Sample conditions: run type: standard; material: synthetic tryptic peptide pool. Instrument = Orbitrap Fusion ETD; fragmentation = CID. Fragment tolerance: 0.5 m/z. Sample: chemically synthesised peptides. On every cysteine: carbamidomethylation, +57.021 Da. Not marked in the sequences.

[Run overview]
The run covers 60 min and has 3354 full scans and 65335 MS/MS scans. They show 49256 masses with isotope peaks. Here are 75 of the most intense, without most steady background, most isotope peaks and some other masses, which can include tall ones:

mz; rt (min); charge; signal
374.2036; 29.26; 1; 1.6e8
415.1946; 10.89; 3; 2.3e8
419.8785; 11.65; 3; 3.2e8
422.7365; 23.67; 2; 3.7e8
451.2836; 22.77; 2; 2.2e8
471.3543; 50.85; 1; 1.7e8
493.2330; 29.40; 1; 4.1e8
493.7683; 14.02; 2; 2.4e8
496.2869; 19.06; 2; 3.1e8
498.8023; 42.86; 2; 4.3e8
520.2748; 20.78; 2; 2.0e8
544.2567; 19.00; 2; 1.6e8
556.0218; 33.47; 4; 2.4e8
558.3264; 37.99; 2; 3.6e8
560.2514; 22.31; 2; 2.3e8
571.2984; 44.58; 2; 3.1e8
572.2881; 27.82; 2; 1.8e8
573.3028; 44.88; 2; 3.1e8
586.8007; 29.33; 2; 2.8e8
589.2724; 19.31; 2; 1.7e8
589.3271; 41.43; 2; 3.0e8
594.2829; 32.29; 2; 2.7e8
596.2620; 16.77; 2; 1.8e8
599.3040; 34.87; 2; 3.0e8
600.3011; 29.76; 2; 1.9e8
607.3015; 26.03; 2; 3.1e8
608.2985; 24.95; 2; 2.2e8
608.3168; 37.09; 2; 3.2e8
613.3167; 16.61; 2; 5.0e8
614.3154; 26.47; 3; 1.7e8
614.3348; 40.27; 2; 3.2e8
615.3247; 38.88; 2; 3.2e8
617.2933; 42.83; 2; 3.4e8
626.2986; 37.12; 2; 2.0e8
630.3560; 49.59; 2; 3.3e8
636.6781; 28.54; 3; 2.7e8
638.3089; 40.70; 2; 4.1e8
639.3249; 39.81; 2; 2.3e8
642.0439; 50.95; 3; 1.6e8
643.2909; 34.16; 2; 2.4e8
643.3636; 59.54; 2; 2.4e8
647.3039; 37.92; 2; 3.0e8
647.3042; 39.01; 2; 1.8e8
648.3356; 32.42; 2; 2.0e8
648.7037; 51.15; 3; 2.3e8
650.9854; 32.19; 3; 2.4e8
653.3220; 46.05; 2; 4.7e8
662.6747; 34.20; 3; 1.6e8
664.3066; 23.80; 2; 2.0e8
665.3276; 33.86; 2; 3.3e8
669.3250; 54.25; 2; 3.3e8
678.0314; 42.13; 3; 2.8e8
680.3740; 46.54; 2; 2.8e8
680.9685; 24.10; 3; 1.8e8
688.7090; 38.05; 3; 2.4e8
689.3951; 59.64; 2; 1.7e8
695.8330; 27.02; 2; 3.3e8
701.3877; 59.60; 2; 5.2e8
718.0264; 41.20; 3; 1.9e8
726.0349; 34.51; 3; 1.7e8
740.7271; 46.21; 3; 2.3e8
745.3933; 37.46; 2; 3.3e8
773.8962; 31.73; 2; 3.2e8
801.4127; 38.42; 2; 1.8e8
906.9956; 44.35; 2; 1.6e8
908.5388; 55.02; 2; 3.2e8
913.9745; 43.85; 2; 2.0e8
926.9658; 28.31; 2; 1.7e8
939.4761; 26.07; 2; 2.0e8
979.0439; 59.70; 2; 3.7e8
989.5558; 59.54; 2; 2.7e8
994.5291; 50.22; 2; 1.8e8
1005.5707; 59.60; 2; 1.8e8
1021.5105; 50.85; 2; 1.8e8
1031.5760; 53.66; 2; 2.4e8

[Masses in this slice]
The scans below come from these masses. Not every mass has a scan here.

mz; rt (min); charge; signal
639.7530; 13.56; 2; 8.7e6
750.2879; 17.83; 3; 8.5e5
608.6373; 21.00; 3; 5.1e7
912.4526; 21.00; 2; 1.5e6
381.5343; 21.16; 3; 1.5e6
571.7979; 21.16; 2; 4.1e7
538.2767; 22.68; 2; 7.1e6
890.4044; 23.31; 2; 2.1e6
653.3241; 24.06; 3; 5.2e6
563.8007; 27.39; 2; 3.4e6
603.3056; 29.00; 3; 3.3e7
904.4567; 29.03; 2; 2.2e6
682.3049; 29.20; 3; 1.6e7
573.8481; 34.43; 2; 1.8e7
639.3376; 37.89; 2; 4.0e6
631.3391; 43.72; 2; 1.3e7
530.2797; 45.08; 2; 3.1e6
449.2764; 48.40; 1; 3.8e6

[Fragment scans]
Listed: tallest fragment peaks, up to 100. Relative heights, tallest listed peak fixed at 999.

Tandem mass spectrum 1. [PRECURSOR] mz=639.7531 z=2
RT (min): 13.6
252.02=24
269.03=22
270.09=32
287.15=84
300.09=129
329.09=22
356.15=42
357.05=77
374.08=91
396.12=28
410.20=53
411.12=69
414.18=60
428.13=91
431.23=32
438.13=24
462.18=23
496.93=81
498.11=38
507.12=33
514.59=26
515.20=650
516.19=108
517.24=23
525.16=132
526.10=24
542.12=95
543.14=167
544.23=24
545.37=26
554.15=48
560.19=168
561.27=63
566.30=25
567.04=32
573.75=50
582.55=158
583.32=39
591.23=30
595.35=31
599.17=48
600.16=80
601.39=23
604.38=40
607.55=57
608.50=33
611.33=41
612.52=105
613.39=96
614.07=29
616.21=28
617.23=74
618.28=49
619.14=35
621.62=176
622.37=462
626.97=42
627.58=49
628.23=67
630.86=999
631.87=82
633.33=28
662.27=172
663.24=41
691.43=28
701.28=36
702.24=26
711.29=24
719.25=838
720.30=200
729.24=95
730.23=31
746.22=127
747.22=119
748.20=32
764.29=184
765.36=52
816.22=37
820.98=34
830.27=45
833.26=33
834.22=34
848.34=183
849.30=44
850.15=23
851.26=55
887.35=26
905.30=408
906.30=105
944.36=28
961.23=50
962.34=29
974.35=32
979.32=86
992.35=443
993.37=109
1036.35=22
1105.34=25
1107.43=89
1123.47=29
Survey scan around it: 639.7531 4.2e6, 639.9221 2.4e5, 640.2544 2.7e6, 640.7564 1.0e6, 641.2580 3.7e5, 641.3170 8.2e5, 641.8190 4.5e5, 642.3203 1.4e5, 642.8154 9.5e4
ID: NGDSGEGFSQGSH
Estimated probability: 0.99
Labelled peaks: 269.03 b3-H2O, 270.09 b3-NH3, 287.15 b3, 300.09 y3, 356.15 b4-H2O, 357.05 b4-NH3, 374.08 b4, 410.20 y4-H2O, 411.12 y4-NH3, 414.18 b5-NH3, 428.13 y4, 431.23 b5, 496.93 y10(2+), 515.20 y5, 516.19 y5 M+1, 542.12 b6-H2O, 543.14 b6-NH3, 544.23 b6-NH3 M+1, 560.19 b6, 561.27 b6 M+1, 599.17 b7-H2O, 600.16 b7-NH3, 617.23 b7, 630.86 parent-H2O(2+), 662.27 y6, 663.24 y6 M+1, 701.28 y7-H2O, 719.25 y7, 720.30 y7 M+1, 746.22 b8-H2O, 764.29 b8, 765.36 b8 M+1, 833.26 b9-H2O, 848.34 y8, 849.30 y8 M+1, 851.26 b9, 887.35 y9-H2O, 905.30 y9, 906.30 y9 M+1, 974.35 y10-H2O, 979.32 b10, 992.35 y10, 993.37 y10 M+1, 1036.35 b11, 1105.34 b12-H2O, 1107.43 y11, 1123.47 b12

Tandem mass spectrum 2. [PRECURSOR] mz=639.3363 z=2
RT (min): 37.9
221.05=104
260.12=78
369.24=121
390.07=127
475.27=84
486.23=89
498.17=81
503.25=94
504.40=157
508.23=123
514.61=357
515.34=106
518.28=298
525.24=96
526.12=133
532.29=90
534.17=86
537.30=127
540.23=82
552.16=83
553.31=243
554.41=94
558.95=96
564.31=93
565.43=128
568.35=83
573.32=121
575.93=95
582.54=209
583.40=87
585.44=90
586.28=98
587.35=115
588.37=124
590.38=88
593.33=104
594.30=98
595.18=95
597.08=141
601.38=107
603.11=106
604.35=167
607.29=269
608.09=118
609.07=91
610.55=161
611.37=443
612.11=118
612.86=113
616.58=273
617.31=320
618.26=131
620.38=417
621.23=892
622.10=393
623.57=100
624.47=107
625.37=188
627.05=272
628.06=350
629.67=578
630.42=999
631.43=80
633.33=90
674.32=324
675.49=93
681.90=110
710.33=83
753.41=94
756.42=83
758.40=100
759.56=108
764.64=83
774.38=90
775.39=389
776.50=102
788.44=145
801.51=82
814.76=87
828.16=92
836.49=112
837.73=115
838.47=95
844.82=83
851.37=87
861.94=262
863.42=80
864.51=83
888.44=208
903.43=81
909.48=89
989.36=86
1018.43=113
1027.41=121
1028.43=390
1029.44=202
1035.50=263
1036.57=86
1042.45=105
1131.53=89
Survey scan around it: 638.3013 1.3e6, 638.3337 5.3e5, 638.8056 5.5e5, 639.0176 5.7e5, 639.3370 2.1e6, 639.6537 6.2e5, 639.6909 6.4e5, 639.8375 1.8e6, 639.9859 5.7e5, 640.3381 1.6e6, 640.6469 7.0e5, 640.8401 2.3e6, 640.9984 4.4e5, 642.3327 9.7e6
ID: IEM(ox)ITGLEDLK
Estimated probability: 0.99
Labelled peaks: 260.12 y2, 390.07 b3, 475.27 a4, 486.23 y4-H2O or b4-NH3, 503.25 b4, 518.28 y9(2+), 586.28 b5-H2O, 604.35 b5, 617.31 y5, 618.26 y5 M+1, 630.42 parent-H2O(2+), 674.32 y6, 675.49 y6 M+1, 758.40 y7-NH3, 774.38 b7, 775.39 y7, 776.50 y7 M+1, 888.44 y8, 903.43 b8, 1018.43 b9, 1035.50 y9, 1036.57 y9 M+1, 1131.53 b10

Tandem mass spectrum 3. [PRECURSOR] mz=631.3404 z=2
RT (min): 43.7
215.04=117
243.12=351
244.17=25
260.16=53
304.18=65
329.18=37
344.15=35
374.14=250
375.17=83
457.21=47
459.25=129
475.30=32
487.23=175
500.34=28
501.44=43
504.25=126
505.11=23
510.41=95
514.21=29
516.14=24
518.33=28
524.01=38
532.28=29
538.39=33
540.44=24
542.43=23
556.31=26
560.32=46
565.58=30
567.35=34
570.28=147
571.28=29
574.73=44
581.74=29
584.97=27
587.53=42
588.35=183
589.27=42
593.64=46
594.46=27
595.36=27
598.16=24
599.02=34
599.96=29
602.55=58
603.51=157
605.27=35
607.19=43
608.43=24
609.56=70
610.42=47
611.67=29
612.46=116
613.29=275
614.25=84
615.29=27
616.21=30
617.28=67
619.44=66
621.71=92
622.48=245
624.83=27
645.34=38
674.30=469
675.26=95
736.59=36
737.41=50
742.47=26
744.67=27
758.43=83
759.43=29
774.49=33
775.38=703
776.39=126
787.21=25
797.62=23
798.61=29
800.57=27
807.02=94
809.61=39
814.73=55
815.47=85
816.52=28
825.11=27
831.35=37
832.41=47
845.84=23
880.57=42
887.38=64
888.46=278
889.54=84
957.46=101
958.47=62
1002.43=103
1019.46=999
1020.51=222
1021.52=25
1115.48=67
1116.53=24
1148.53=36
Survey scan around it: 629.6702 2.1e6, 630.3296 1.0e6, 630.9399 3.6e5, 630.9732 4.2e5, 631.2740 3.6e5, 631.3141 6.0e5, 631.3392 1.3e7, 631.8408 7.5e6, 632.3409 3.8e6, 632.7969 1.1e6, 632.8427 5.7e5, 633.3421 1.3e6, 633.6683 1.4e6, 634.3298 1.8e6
Against scan 2, this peptide measures about 15.99 Da lighter. Shared peaks include scan 2's y2, y6, y7 and y8. Moved by the same mass: scan 2's b3 to 374.14, b4 to 487.23, b5 to 588.35, b7 to 758.43, b8 to 887.38.
ID: IEMITGLEDLK
Estimated probability: 0.99
Labelled peaks: 215.04 a2, 243.12 b2, 260.16 y2, 374.14 b3, 375.17 y3, 459.25 a4, 487.23 b4, 504.25 y4, 505.11 y4 M+1, 510.41 y9(2+), 560.32 a5, 570.28 b5-H2O, 571.28 b5-H2O M+1, 588.35 b5, 589.27 b5 M+1, 622.48 parent-H2O(2+), 645.34 b6, 674.30 y6, 675.26 y6 M+1, 758.43 b7, 759.43 b7 M+1, 775.38 y7, 776.39 y7 M+1, 887.38 b8, 888.46 y8, 889.54 y8 M+1, 1002.43 b9, 1019.46 y9, 1020.51 y9 M+1, 1115.48 b10, 1116.53 b10 M+1, 1148.53 y10

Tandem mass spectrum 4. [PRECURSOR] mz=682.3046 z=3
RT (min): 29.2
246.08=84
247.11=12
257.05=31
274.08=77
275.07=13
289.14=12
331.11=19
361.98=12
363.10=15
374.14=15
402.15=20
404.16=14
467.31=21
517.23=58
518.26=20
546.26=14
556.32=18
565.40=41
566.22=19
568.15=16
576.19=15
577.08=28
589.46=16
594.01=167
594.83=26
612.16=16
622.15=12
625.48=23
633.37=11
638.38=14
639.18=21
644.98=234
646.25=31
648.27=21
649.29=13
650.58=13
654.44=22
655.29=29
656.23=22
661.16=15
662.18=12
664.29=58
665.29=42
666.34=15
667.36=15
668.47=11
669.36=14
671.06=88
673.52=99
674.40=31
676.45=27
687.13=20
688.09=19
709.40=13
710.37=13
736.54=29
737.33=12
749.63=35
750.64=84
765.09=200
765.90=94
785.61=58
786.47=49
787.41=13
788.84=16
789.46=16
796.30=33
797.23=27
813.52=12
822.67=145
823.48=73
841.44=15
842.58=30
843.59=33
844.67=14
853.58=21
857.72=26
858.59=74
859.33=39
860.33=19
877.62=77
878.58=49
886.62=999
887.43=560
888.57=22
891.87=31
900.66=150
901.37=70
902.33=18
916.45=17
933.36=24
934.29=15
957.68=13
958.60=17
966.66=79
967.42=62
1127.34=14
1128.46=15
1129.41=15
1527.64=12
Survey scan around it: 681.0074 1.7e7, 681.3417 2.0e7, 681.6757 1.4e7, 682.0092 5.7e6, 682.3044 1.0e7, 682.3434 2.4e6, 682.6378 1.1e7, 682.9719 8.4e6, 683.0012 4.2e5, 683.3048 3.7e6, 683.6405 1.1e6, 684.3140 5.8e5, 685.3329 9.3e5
ID: LCGADGVWGPVHSSCTDAR
Estimated probability: 0.99
Labelled peaks: 246.08 y2 or a2, 274.08 b2, 467.31 y8(2+), 517.23 b5, 518.26 b5 M+1, 565.40 y10(2+), 594.01 y11(2+), 625.48 b12(2+), 644.98 y18(3+), 655.29 b7-H2O, 673.52 b7, 674.40 b7 M+1, 676.45 parent-H2O(3+), 736.54 y13(2+), 765.09 y14(2+), 796.30 y7, 822.67 y15(2+), 859.33 b8, 860.33 b8 M+1, 886.62 y17(2+), 900.66 b17(2+), 933.36 y8, 934.29 y8 M+1, 966.66 y18(2+)

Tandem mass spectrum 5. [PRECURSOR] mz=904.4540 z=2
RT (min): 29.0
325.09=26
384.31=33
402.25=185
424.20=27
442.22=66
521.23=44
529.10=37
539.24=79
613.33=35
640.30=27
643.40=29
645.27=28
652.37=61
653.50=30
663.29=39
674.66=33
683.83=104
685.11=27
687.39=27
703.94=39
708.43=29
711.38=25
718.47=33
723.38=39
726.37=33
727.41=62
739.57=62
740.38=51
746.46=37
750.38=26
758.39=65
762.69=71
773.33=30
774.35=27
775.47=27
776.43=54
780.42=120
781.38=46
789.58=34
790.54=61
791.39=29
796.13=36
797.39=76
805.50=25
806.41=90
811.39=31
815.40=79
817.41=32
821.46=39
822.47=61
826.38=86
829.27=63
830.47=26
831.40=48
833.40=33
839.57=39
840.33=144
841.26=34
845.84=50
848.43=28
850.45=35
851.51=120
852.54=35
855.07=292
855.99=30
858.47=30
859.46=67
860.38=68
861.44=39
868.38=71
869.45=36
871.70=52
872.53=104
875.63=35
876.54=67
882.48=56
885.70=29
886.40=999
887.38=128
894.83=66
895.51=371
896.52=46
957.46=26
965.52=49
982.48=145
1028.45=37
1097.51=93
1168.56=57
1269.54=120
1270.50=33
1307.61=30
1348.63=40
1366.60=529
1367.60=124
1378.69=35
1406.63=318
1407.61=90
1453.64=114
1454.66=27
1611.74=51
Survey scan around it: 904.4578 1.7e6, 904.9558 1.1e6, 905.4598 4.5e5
ID: VPSASPTADMAGALHPSAK
Estimated probability: 0.99
Labelled peaks: 402.25 y4, 424.20 b5-H2O, 442.22 b5, 640.30 b7, 652.37 y6, 653.50 y6 M+1, 683.83 y14(2+), 711.38 b8, 723.38 y7, 780.42 y8, 781.38 y8 M+1, 806.41 y17(2+), 826.38 b9, 833.40 y9-H2O, 851.51 y9, 852.54 y9 M+1, 855.07 y18(2+), 895.51 parent-H2O(2+), 957.46 b10, 965.52 y10-NH3, 982.48 y10, 1028.45 b11, 1097.51 y11, 1168.56 y12, 1269.54 y13 or b14, 1348.63 y14-H2O, 1366.60 y14, 1367.60 y14 M+1, 1378.69 a15, 1406.63 b15, 1407.61 b15 M+1, 1453.64 y15, 1454.66 y15 M+1, 1611.74 y17

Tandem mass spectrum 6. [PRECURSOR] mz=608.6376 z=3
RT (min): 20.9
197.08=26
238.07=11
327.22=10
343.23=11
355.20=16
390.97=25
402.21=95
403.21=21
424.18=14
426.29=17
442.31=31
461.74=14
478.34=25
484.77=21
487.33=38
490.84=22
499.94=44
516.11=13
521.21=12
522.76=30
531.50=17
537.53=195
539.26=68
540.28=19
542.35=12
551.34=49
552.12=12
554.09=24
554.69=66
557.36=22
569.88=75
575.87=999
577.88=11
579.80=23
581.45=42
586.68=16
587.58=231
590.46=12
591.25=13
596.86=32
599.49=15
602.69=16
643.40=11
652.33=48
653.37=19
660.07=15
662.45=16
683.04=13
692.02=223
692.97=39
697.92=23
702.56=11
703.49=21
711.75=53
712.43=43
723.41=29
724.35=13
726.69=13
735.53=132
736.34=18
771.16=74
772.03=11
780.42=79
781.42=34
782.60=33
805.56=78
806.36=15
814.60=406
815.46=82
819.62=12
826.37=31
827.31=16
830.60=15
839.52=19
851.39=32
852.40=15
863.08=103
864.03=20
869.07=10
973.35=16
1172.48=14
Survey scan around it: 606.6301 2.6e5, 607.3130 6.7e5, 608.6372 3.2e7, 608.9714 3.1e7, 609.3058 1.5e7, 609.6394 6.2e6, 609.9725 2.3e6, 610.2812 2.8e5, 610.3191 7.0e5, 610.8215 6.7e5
Relative to scan 5, this peptide measures about 16.00 Da heavier. Recurring here: scan 5's b5, b9, y4, y6, y7, y8 and y9. Moved by the same mass, divided by the ion's charge: that scan's y14(2+) to 692.02, y17(2+) to 814.60, y18(2+) to 863.08.
ID: VPSASPTADM(ox)AGALHPSAK
Estimated probability: 0.99
Labelled peaks: 197.08 b2, 402.21 y4, 403.21 y4 M+1, 442.31 b5, 478.34 b10-H2O(2+), 487.33 b10(2+), 499.94 y10(2+), 522.76 b11(2+), 537.53 y17-H2O(3+) or y17-NH3(3+), 551.34 b12(2+), 557.36 y11(2+), 575.87 y18(3+), 652.33 y6, 653.37 y6 M+1, 692.02 y14(2+), 711.75 b15(2+), 723.41 y7, 724.35 y7 M+1, 735.53 y15(2+), 780.42 y8, 781.42 y8 M+1, 814.60 y17(2+), 826.37 b9, 827.31 b9 M+1, 851.39 y9, 852.40 y9 M+1, 863.08 y18(2+)

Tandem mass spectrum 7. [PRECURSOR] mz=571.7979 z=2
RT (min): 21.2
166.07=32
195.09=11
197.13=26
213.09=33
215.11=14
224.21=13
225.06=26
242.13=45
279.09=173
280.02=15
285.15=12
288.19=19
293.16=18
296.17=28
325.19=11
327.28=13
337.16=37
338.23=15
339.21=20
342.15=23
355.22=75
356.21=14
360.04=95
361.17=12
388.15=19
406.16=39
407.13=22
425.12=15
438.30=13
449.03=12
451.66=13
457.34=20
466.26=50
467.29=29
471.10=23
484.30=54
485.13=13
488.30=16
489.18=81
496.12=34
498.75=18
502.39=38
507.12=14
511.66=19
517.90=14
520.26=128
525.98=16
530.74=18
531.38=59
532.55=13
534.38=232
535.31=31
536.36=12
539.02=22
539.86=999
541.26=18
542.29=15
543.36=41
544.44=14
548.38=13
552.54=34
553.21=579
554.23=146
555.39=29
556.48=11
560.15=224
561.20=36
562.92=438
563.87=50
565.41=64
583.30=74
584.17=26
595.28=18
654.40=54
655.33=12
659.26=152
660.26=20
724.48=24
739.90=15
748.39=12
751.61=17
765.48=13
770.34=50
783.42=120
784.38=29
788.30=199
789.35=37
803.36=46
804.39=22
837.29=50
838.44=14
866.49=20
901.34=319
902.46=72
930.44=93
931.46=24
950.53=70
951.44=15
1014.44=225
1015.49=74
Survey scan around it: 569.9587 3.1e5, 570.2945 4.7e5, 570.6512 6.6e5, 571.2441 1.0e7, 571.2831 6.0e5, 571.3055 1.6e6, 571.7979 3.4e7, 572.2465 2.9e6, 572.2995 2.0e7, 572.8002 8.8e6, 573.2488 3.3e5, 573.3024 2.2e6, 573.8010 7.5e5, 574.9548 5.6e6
ID: KLIEVAEM(ox)HG
Estimated probability: 0.99
Labelled peaks: 213.09 y2, 225.06 b2-NH3, 242.13 b2, 337.16 b3-H2O, 342.15 y3-H2O, 355.22 b3, 356.21 b3 M+1, 360.04 y3, 361.17 y3 M+1, 466.26 b4-H2O, 471.10 y4-H2O, 484.30 b4, 485.13 b4 M+1, 489.18 y4, 534.38 b9(2+), 560.15 y5, 561.20 y5 M+1, 562.92 parent-H2O(2+), 565.41 b5-H2O, 583.30 b5, 584.17 b5 M+1, 654.40 b6, 655.33 b6 M+1, 659.26 y6, 660.26 y6 M+1, 770.34 y7-H2O, 783.42 b7, 784.38 b7 M+1, 788.30 y7, 789.35 y7 M+1, 901.34 y8, 930.44 b8, 931.46 b8 M+1, 1014.44 y9, 1015.49 y9 M+1

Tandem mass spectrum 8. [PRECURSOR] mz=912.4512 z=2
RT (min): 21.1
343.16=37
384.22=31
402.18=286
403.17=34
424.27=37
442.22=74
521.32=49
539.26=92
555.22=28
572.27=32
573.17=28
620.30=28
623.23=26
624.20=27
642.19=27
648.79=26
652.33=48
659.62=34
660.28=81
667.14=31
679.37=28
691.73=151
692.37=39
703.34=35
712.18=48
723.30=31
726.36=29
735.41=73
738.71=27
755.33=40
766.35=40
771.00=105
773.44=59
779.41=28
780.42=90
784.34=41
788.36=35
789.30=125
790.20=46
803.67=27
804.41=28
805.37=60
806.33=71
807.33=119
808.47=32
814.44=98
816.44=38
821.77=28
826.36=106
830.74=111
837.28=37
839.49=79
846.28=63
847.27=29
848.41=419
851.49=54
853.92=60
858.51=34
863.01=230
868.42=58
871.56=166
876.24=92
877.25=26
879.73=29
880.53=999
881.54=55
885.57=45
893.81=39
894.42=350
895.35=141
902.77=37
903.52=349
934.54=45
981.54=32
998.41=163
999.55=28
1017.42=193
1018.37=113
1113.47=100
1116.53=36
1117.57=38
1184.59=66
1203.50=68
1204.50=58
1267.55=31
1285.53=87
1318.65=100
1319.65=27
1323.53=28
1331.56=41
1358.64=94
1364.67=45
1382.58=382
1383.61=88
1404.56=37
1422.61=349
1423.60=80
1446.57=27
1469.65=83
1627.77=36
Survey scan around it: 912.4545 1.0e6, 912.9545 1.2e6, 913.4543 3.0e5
Same neutral mass as scan 6, at another charge and at about the same time. Shared peaks include that scan's y6, y7, y8, y9, y14(2+), y15(2+), y17(2+) and y18(2+).
ID: VPSASPTADM(ox)AGALHPSAK
Estimated probability: 0.99
Labelled peaks: 384.22 y4-H2O, 402.18 y4, 403.17 y4 M+1, 424.27 b5-H2O, 442.22 b5, 539.26 y5 or b6, 652.33 y6, 691.73 y14(2+), 723.30 y7, 735.41 y15(2+), 771.00 y16(2+), 780.42 y8, 814.44 y17(2+), 826.36 b9, 851.49 y9, 863.01 y18(2+), 903.52 parent-H2O(2+), 998.41 y10, 999.55 y10 M+1, 1113.47 y11, 1184.59 y12, 1285.53 y13 or b14, 1364.67 y14-H2O, 1382.58 y14, 1383.61 y14 M+1, 1404.56 b15-H2O, 1422.61 b15, 1423.60 b15 M+1, 1469.65 y15, 1627.77 y17

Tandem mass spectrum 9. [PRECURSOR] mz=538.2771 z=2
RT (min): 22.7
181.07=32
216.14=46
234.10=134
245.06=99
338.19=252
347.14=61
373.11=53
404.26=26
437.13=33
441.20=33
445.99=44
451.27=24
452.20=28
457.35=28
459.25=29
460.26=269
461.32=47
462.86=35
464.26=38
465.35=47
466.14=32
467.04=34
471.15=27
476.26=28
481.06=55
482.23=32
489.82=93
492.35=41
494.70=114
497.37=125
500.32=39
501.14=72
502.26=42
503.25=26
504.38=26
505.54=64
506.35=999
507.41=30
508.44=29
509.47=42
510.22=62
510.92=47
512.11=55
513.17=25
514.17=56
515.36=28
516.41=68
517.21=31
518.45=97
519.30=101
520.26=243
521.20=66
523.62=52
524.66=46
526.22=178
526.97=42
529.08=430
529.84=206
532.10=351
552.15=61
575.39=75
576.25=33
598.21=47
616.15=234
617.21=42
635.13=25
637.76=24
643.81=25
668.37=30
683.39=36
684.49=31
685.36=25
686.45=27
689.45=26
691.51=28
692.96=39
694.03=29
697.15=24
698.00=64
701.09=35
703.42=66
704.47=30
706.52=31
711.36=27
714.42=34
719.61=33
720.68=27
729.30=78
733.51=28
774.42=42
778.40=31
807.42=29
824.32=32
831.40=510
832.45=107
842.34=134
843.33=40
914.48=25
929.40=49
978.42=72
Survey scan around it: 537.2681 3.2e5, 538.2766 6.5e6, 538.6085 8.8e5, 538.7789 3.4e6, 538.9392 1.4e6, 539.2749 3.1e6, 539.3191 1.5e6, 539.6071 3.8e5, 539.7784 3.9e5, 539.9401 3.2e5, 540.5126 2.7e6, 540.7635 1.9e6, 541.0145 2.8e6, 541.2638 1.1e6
ID: PM(ox)GAQDLISK
Estimated probability: 0.99
Labelled peaks: 234.10 y2, 245.06 b2, 347.14 y3, 373.11 b4, 460.26 y4, 461.32 y4 M+1, 489.82 y9(2+), 501.14 b5, 529.08 parent-H2O(2+), 575.39 y5, 576.25 y5 M+1, 598.21 b6-H2O, 616.15 b6, 617.21 b6 M+1, 703.42 y6, 704.47 y6 M+1, 711.36 b7-H2O, 729.30 b7, 774.42 y7, 824.32 b8-H2O, 831.40 y8, 832.45 y8 M+1, 842.34 b8, 843.33 b8 M+1, 929.40 b9, 978.42 y9

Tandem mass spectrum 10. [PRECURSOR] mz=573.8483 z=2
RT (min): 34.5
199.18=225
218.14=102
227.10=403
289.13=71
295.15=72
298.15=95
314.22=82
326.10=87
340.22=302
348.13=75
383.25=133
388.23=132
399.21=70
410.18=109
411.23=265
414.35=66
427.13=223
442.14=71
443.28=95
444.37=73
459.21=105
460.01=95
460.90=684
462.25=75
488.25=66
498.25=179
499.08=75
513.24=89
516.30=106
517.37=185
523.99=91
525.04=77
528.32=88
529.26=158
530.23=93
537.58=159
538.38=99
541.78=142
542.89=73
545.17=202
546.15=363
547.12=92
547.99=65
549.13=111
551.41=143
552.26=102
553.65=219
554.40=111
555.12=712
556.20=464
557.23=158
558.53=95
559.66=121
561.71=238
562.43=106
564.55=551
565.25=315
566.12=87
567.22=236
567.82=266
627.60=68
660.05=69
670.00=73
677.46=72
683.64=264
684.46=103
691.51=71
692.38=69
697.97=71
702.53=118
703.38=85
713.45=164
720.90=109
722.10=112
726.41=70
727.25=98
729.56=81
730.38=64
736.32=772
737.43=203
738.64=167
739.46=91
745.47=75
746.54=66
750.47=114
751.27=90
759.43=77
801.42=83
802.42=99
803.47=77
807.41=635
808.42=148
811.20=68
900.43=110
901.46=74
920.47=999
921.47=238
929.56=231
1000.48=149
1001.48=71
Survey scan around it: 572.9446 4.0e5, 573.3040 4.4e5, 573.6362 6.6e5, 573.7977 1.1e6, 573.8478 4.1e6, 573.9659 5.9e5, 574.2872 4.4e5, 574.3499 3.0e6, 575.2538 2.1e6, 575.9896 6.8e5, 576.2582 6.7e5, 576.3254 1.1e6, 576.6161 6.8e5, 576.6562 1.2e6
ID: ILLAYGQVAAK
Estimated probability: 0.99
Labelled peaks: 199.18 a2, 218.14 y2, 227.10 b2, 289.13 y3, 340.22 b3, 383.25 a4, 388.23 y4, 411.23 b4, 460.90 y9(2+), 516.30 y5, 517.37 y10(2+), 564.55 parent-H2O(2+), 736.32 y7, 737.43 y7 M+1, 759.43 b7, 807.41 y8, 808.42 y8 M+1, 920.47 y9, 921.47 y9 M+1, 929.56 b9, 1000.48 b10, 1001.48 b10 M+1

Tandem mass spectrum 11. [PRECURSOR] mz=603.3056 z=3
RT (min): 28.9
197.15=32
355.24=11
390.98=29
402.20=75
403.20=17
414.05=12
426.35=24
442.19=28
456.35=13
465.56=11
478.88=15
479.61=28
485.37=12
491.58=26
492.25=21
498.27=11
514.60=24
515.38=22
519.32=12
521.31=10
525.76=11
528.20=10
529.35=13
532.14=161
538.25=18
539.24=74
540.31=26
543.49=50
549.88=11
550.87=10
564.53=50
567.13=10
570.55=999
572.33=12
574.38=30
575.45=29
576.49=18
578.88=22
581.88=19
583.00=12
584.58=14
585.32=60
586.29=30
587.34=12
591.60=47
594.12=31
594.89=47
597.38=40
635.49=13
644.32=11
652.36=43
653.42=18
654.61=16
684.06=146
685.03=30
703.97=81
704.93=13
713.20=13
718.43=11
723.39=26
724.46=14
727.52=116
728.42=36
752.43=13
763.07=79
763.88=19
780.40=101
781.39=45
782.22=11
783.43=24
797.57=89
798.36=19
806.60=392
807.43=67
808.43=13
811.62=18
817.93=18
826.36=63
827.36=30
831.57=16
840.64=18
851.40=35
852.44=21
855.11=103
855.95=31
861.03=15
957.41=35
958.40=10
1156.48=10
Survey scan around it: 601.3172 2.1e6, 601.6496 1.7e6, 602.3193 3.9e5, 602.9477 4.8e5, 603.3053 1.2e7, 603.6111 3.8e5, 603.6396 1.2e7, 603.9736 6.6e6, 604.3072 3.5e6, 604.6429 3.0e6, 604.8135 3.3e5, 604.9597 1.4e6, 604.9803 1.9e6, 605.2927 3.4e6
Same neutral mass as scan 5, at another charge and at about the same time. Recurring here: that scan's y4, y6, y7, y8, y9, y14(2+), y17(2+) and y18(2+).
ID: VPSASPTADMAGALHPSAK
Estimated probability: 0.99
Labelled peaks: 197.15 b2, 402.20 y4, 403.20 y4 M+1, 426.35 y9(2+), 442.19 b5, 532.14 y17-H2O(3+), 570.55 y18(3+), 578.88 b13(2+), 652.36 y6, 653.42 y6 M+1, 684.06 y14(2+), 703.97 b15(2+), 723.39 y7, 724.46 y7 M+1, 727.52 y15(2+), 763.07 y16(2+), 780.40 y8, 781.39 y8 M+1, 797.57 y17-H2O(2+), 806.60 y17(2+), 826.36 b9, 827.36 b9 M+1, 851.40 y9, 852.44 y9 M+1, 855.11 y18(2+), 957.41 b10, 958.40 b10 M+1

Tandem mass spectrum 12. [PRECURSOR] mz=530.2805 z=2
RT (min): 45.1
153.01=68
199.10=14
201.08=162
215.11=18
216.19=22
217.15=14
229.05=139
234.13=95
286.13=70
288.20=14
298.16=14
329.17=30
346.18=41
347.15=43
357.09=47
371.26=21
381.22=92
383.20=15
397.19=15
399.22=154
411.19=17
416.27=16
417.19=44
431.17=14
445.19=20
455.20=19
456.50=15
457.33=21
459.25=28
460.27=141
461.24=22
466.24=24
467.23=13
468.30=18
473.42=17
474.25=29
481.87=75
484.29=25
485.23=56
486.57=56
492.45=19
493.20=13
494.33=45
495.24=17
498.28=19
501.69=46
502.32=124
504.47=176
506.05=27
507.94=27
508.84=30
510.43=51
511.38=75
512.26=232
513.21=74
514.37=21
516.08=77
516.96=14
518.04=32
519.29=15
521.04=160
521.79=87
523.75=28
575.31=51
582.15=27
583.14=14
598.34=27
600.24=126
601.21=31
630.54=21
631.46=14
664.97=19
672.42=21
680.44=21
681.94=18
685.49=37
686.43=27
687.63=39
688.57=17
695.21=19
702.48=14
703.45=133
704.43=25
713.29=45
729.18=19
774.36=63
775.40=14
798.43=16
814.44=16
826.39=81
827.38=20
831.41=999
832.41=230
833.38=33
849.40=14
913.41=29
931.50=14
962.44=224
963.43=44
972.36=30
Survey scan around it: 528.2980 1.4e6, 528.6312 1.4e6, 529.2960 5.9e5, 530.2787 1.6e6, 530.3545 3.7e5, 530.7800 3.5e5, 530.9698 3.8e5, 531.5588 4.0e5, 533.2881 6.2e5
Compared with scan 9, the neutral mass is about 15.99 Da lighter. Recurring here: that scan's y2, y3, y4, y5, y6, y7 and y8. Moved by the same mass: scan 9's b2 to 229.05, b4 to 357.09, b5 to 485.23, b6 to 600.24, b7 to 713.29.
ID: PMGAQDLISK
Estimated probability: 0.99
Labelled peaks: 201.08 a2, 216.19 y2-H2O, 229.05 b2, 234.13 y2, 286.13 b3, 347.15 y3, 357.09 b4, 460.27 y4, 461.24 y4 M+1, 485.23 b5, 521.04 parent-H2O(2+), 575.31 y5, 582.15 b6-H2O, 600.24 b6, 601.21 b6 M+1, 703.45 y6, 704.43 y6 M+1, 713.29 b7, 774.36 y7, 775.40 y7 M+1, 826.39 b8, 827.38 b8 M+1, 831.41 y8, 832.41 y8 M+1, 913.41 b9, 962.44 y9, 963.43 y9 M+1

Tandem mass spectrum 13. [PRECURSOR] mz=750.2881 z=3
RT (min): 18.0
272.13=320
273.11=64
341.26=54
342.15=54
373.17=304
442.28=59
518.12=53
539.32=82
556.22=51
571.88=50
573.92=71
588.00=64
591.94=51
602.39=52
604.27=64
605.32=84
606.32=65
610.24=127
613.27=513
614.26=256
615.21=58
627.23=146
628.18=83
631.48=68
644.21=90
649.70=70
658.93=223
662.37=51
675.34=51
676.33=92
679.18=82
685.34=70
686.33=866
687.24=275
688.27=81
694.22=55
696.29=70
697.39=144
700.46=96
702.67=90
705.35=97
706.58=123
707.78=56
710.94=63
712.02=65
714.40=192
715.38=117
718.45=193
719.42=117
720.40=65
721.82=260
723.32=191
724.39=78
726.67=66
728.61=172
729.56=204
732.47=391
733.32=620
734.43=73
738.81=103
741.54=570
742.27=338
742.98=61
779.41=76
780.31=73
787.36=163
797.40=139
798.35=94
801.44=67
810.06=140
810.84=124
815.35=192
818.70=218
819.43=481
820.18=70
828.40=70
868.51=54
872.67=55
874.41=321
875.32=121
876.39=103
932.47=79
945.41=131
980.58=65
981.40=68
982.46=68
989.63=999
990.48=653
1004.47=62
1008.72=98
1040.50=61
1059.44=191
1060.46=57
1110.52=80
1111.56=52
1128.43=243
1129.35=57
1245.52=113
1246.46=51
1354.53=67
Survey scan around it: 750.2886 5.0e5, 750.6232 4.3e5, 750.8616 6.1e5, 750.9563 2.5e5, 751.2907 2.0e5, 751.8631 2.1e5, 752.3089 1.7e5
ID: GECCHTECLGGCSQPEDPR
Estimated probability: 0.99
Labelled peaks: 272.13 y2, 373.17 b6(2+), 613.27 y5, 614.26 y5 M+1, 631.48 b11(2+), 644.21 b5, 723.32 y6-H2O, 741.54 y6, 810.06 b14-H2O(2+), 818.70 b14(2+), 828.40 y7, 874.41 b7, 875.32 b7 M+1, 989.63 b17(2+)

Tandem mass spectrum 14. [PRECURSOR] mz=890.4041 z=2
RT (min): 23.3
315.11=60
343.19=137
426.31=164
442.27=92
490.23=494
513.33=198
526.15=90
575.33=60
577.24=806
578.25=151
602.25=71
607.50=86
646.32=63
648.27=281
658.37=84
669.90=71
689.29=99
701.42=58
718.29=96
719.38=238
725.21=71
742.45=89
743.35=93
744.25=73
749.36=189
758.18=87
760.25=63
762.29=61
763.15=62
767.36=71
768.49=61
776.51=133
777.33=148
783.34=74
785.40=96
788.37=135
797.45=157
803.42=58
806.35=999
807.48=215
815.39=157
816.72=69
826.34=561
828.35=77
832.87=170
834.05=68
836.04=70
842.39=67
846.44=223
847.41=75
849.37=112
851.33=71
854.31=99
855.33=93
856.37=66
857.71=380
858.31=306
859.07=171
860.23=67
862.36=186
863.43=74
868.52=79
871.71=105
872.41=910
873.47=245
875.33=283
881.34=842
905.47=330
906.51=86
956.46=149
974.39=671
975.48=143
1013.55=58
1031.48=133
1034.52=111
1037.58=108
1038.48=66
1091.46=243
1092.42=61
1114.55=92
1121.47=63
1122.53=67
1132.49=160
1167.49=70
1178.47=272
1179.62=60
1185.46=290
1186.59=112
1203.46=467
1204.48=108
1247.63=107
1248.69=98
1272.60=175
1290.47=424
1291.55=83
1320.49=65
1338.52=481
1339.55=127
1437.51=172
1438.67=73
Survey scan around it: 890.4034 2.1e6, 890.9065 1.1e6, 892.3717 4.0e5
ID: DAGVVCSGEVGTASPM(ox)AR
Estimated probability: 0.99
Labelled peaks: 315.11 a4, 343.19 b4, 442.27 b5, 490.23 y4, 577.24 y5, 578.25 y5 M+1, 602.25 b6, 648.27 y6, 669.90 y13(2+), 689.29 b7, 718.29 a8, 719.38 y14(2+), 749.36 y7, 788.37 y8-H2O or y16-H2O(2+), 797.45 y16(2+), 806.35 y8, 807.48 y8 M+1, 832.87 y17(2+), 875.33 b9, 881.34 parent-H2O(2+), 905.47 y9, 906.51 y9 M+1, 956.46 b10-H2O, 974.39 b10, 975.48 b10 M+1, 1031.48 b11, 1034.52 y10, 1091.46 y11, 1092.42 y11 M+1, 1132.49 b12, 1178.47 y12, 1179.62 y12 M+1, 1185.46 b13-H2O, 1186.59 b13-H2O M+1, 1203.46 b13, 1204.48 b13 M+1, 1272.60 b14-H2O, 1290.47 b14, 1291.55 b14 M+1, 1320.49 y13-H2O, 1338.52 y13, 1339.55 y13 M+1, 1437.51 y14, 1438.67 y14 M+1

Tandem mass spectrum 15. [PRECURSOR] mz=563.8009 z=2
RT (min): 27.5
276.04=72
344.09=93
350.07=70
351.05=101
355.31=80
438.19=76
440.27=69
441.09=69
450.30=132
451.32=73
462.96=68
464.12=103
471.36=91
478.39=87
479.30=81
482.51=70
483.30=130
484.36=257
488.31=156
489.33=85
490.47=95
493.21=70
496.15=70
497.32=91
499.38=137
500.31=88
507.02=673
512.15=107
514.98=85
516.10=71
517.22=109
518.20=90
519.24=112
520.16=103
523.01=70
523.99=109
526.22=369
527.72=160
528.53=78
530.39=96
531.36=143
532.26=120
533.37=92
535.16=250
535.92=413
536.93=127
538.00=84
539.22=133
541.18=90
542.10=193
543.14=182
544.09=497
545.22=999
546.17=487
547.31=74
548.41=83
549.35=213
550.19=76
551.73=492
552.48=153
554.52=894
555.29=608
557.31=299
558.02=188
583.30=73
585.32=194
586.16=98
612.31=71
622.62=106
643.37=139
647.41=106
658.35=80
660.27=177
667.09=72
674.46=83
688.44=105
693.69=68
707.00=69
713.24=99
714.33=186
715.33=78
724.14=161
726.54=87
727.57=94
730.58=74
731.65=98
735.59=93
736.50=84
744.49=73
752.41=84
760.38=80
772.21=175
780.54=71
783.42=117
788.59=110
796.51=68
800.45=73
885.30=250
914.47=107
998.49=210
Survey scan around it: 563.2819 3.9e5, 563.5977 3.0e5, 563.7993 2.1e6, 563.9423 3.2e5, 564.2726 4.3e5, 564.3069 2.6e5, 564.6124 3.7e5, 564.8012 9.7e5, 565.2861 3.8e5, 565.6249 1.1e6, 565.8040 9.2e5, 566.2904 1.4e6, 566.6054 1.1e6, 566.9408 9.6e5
Compared with scan 7, the neutral mass is about 15.99 Da lighter. Shared peaks include that scan's b3, b4, b5 and b7. Shifted by that mass, divided by the ion's charge: that scan's b8 to 914.47, b9(2+) to 526.22, y3 to 344.09, y5 to 544.09, y7 to 772.21.
ID: KLIEVAEMHG
Estimated probability: 0.99
Labelled peaks: 344.09 y3, 355.31 b3, 484.36 b4, 526.22 b9(2+), 544.09 y5, 554.52 parent-H2O(2+), 583.30 b5, 772.21 y7, 783.42 b7, 885.30 y8, 914.47 b8, 998.49 y9

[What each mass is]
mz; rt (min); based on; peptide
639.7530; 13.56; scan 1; NGDSGEGFSQGSH
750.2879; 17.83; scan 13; GECCHTECLGGCSQPEDPR
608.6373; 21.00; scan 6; VPSASPTADM(ox)AGALHPSAK
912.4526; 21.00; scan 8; VPSASPTADM(ox)AGALHPSAK
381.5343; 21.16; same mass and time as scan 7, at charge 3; KLIEVAEM(ox)HG
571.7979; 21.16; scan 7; KLIEVAEM(ox)HG
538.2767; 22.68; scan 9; PM(ox)GAQDLISK
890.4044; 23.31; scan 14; DAGVVCSGEVGTASPM(ox)AR
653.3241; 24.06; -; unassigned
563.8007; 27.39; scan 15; KLIEVAEMHG
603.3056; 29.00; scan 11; VPSASPTADMAGALHPSAK
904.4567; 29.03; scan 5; VPSASPTADMAGALHPSAK
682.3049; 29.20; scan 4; LCGADGVWGPVHSSCTDAR
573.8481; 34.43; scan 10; ILLAYGQVAAK
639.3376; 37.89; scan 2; IEM(ox)ITGLEDLK
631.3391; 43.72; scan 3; IEMITGLEDLK
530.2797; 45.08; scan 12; PMGAQDLISK
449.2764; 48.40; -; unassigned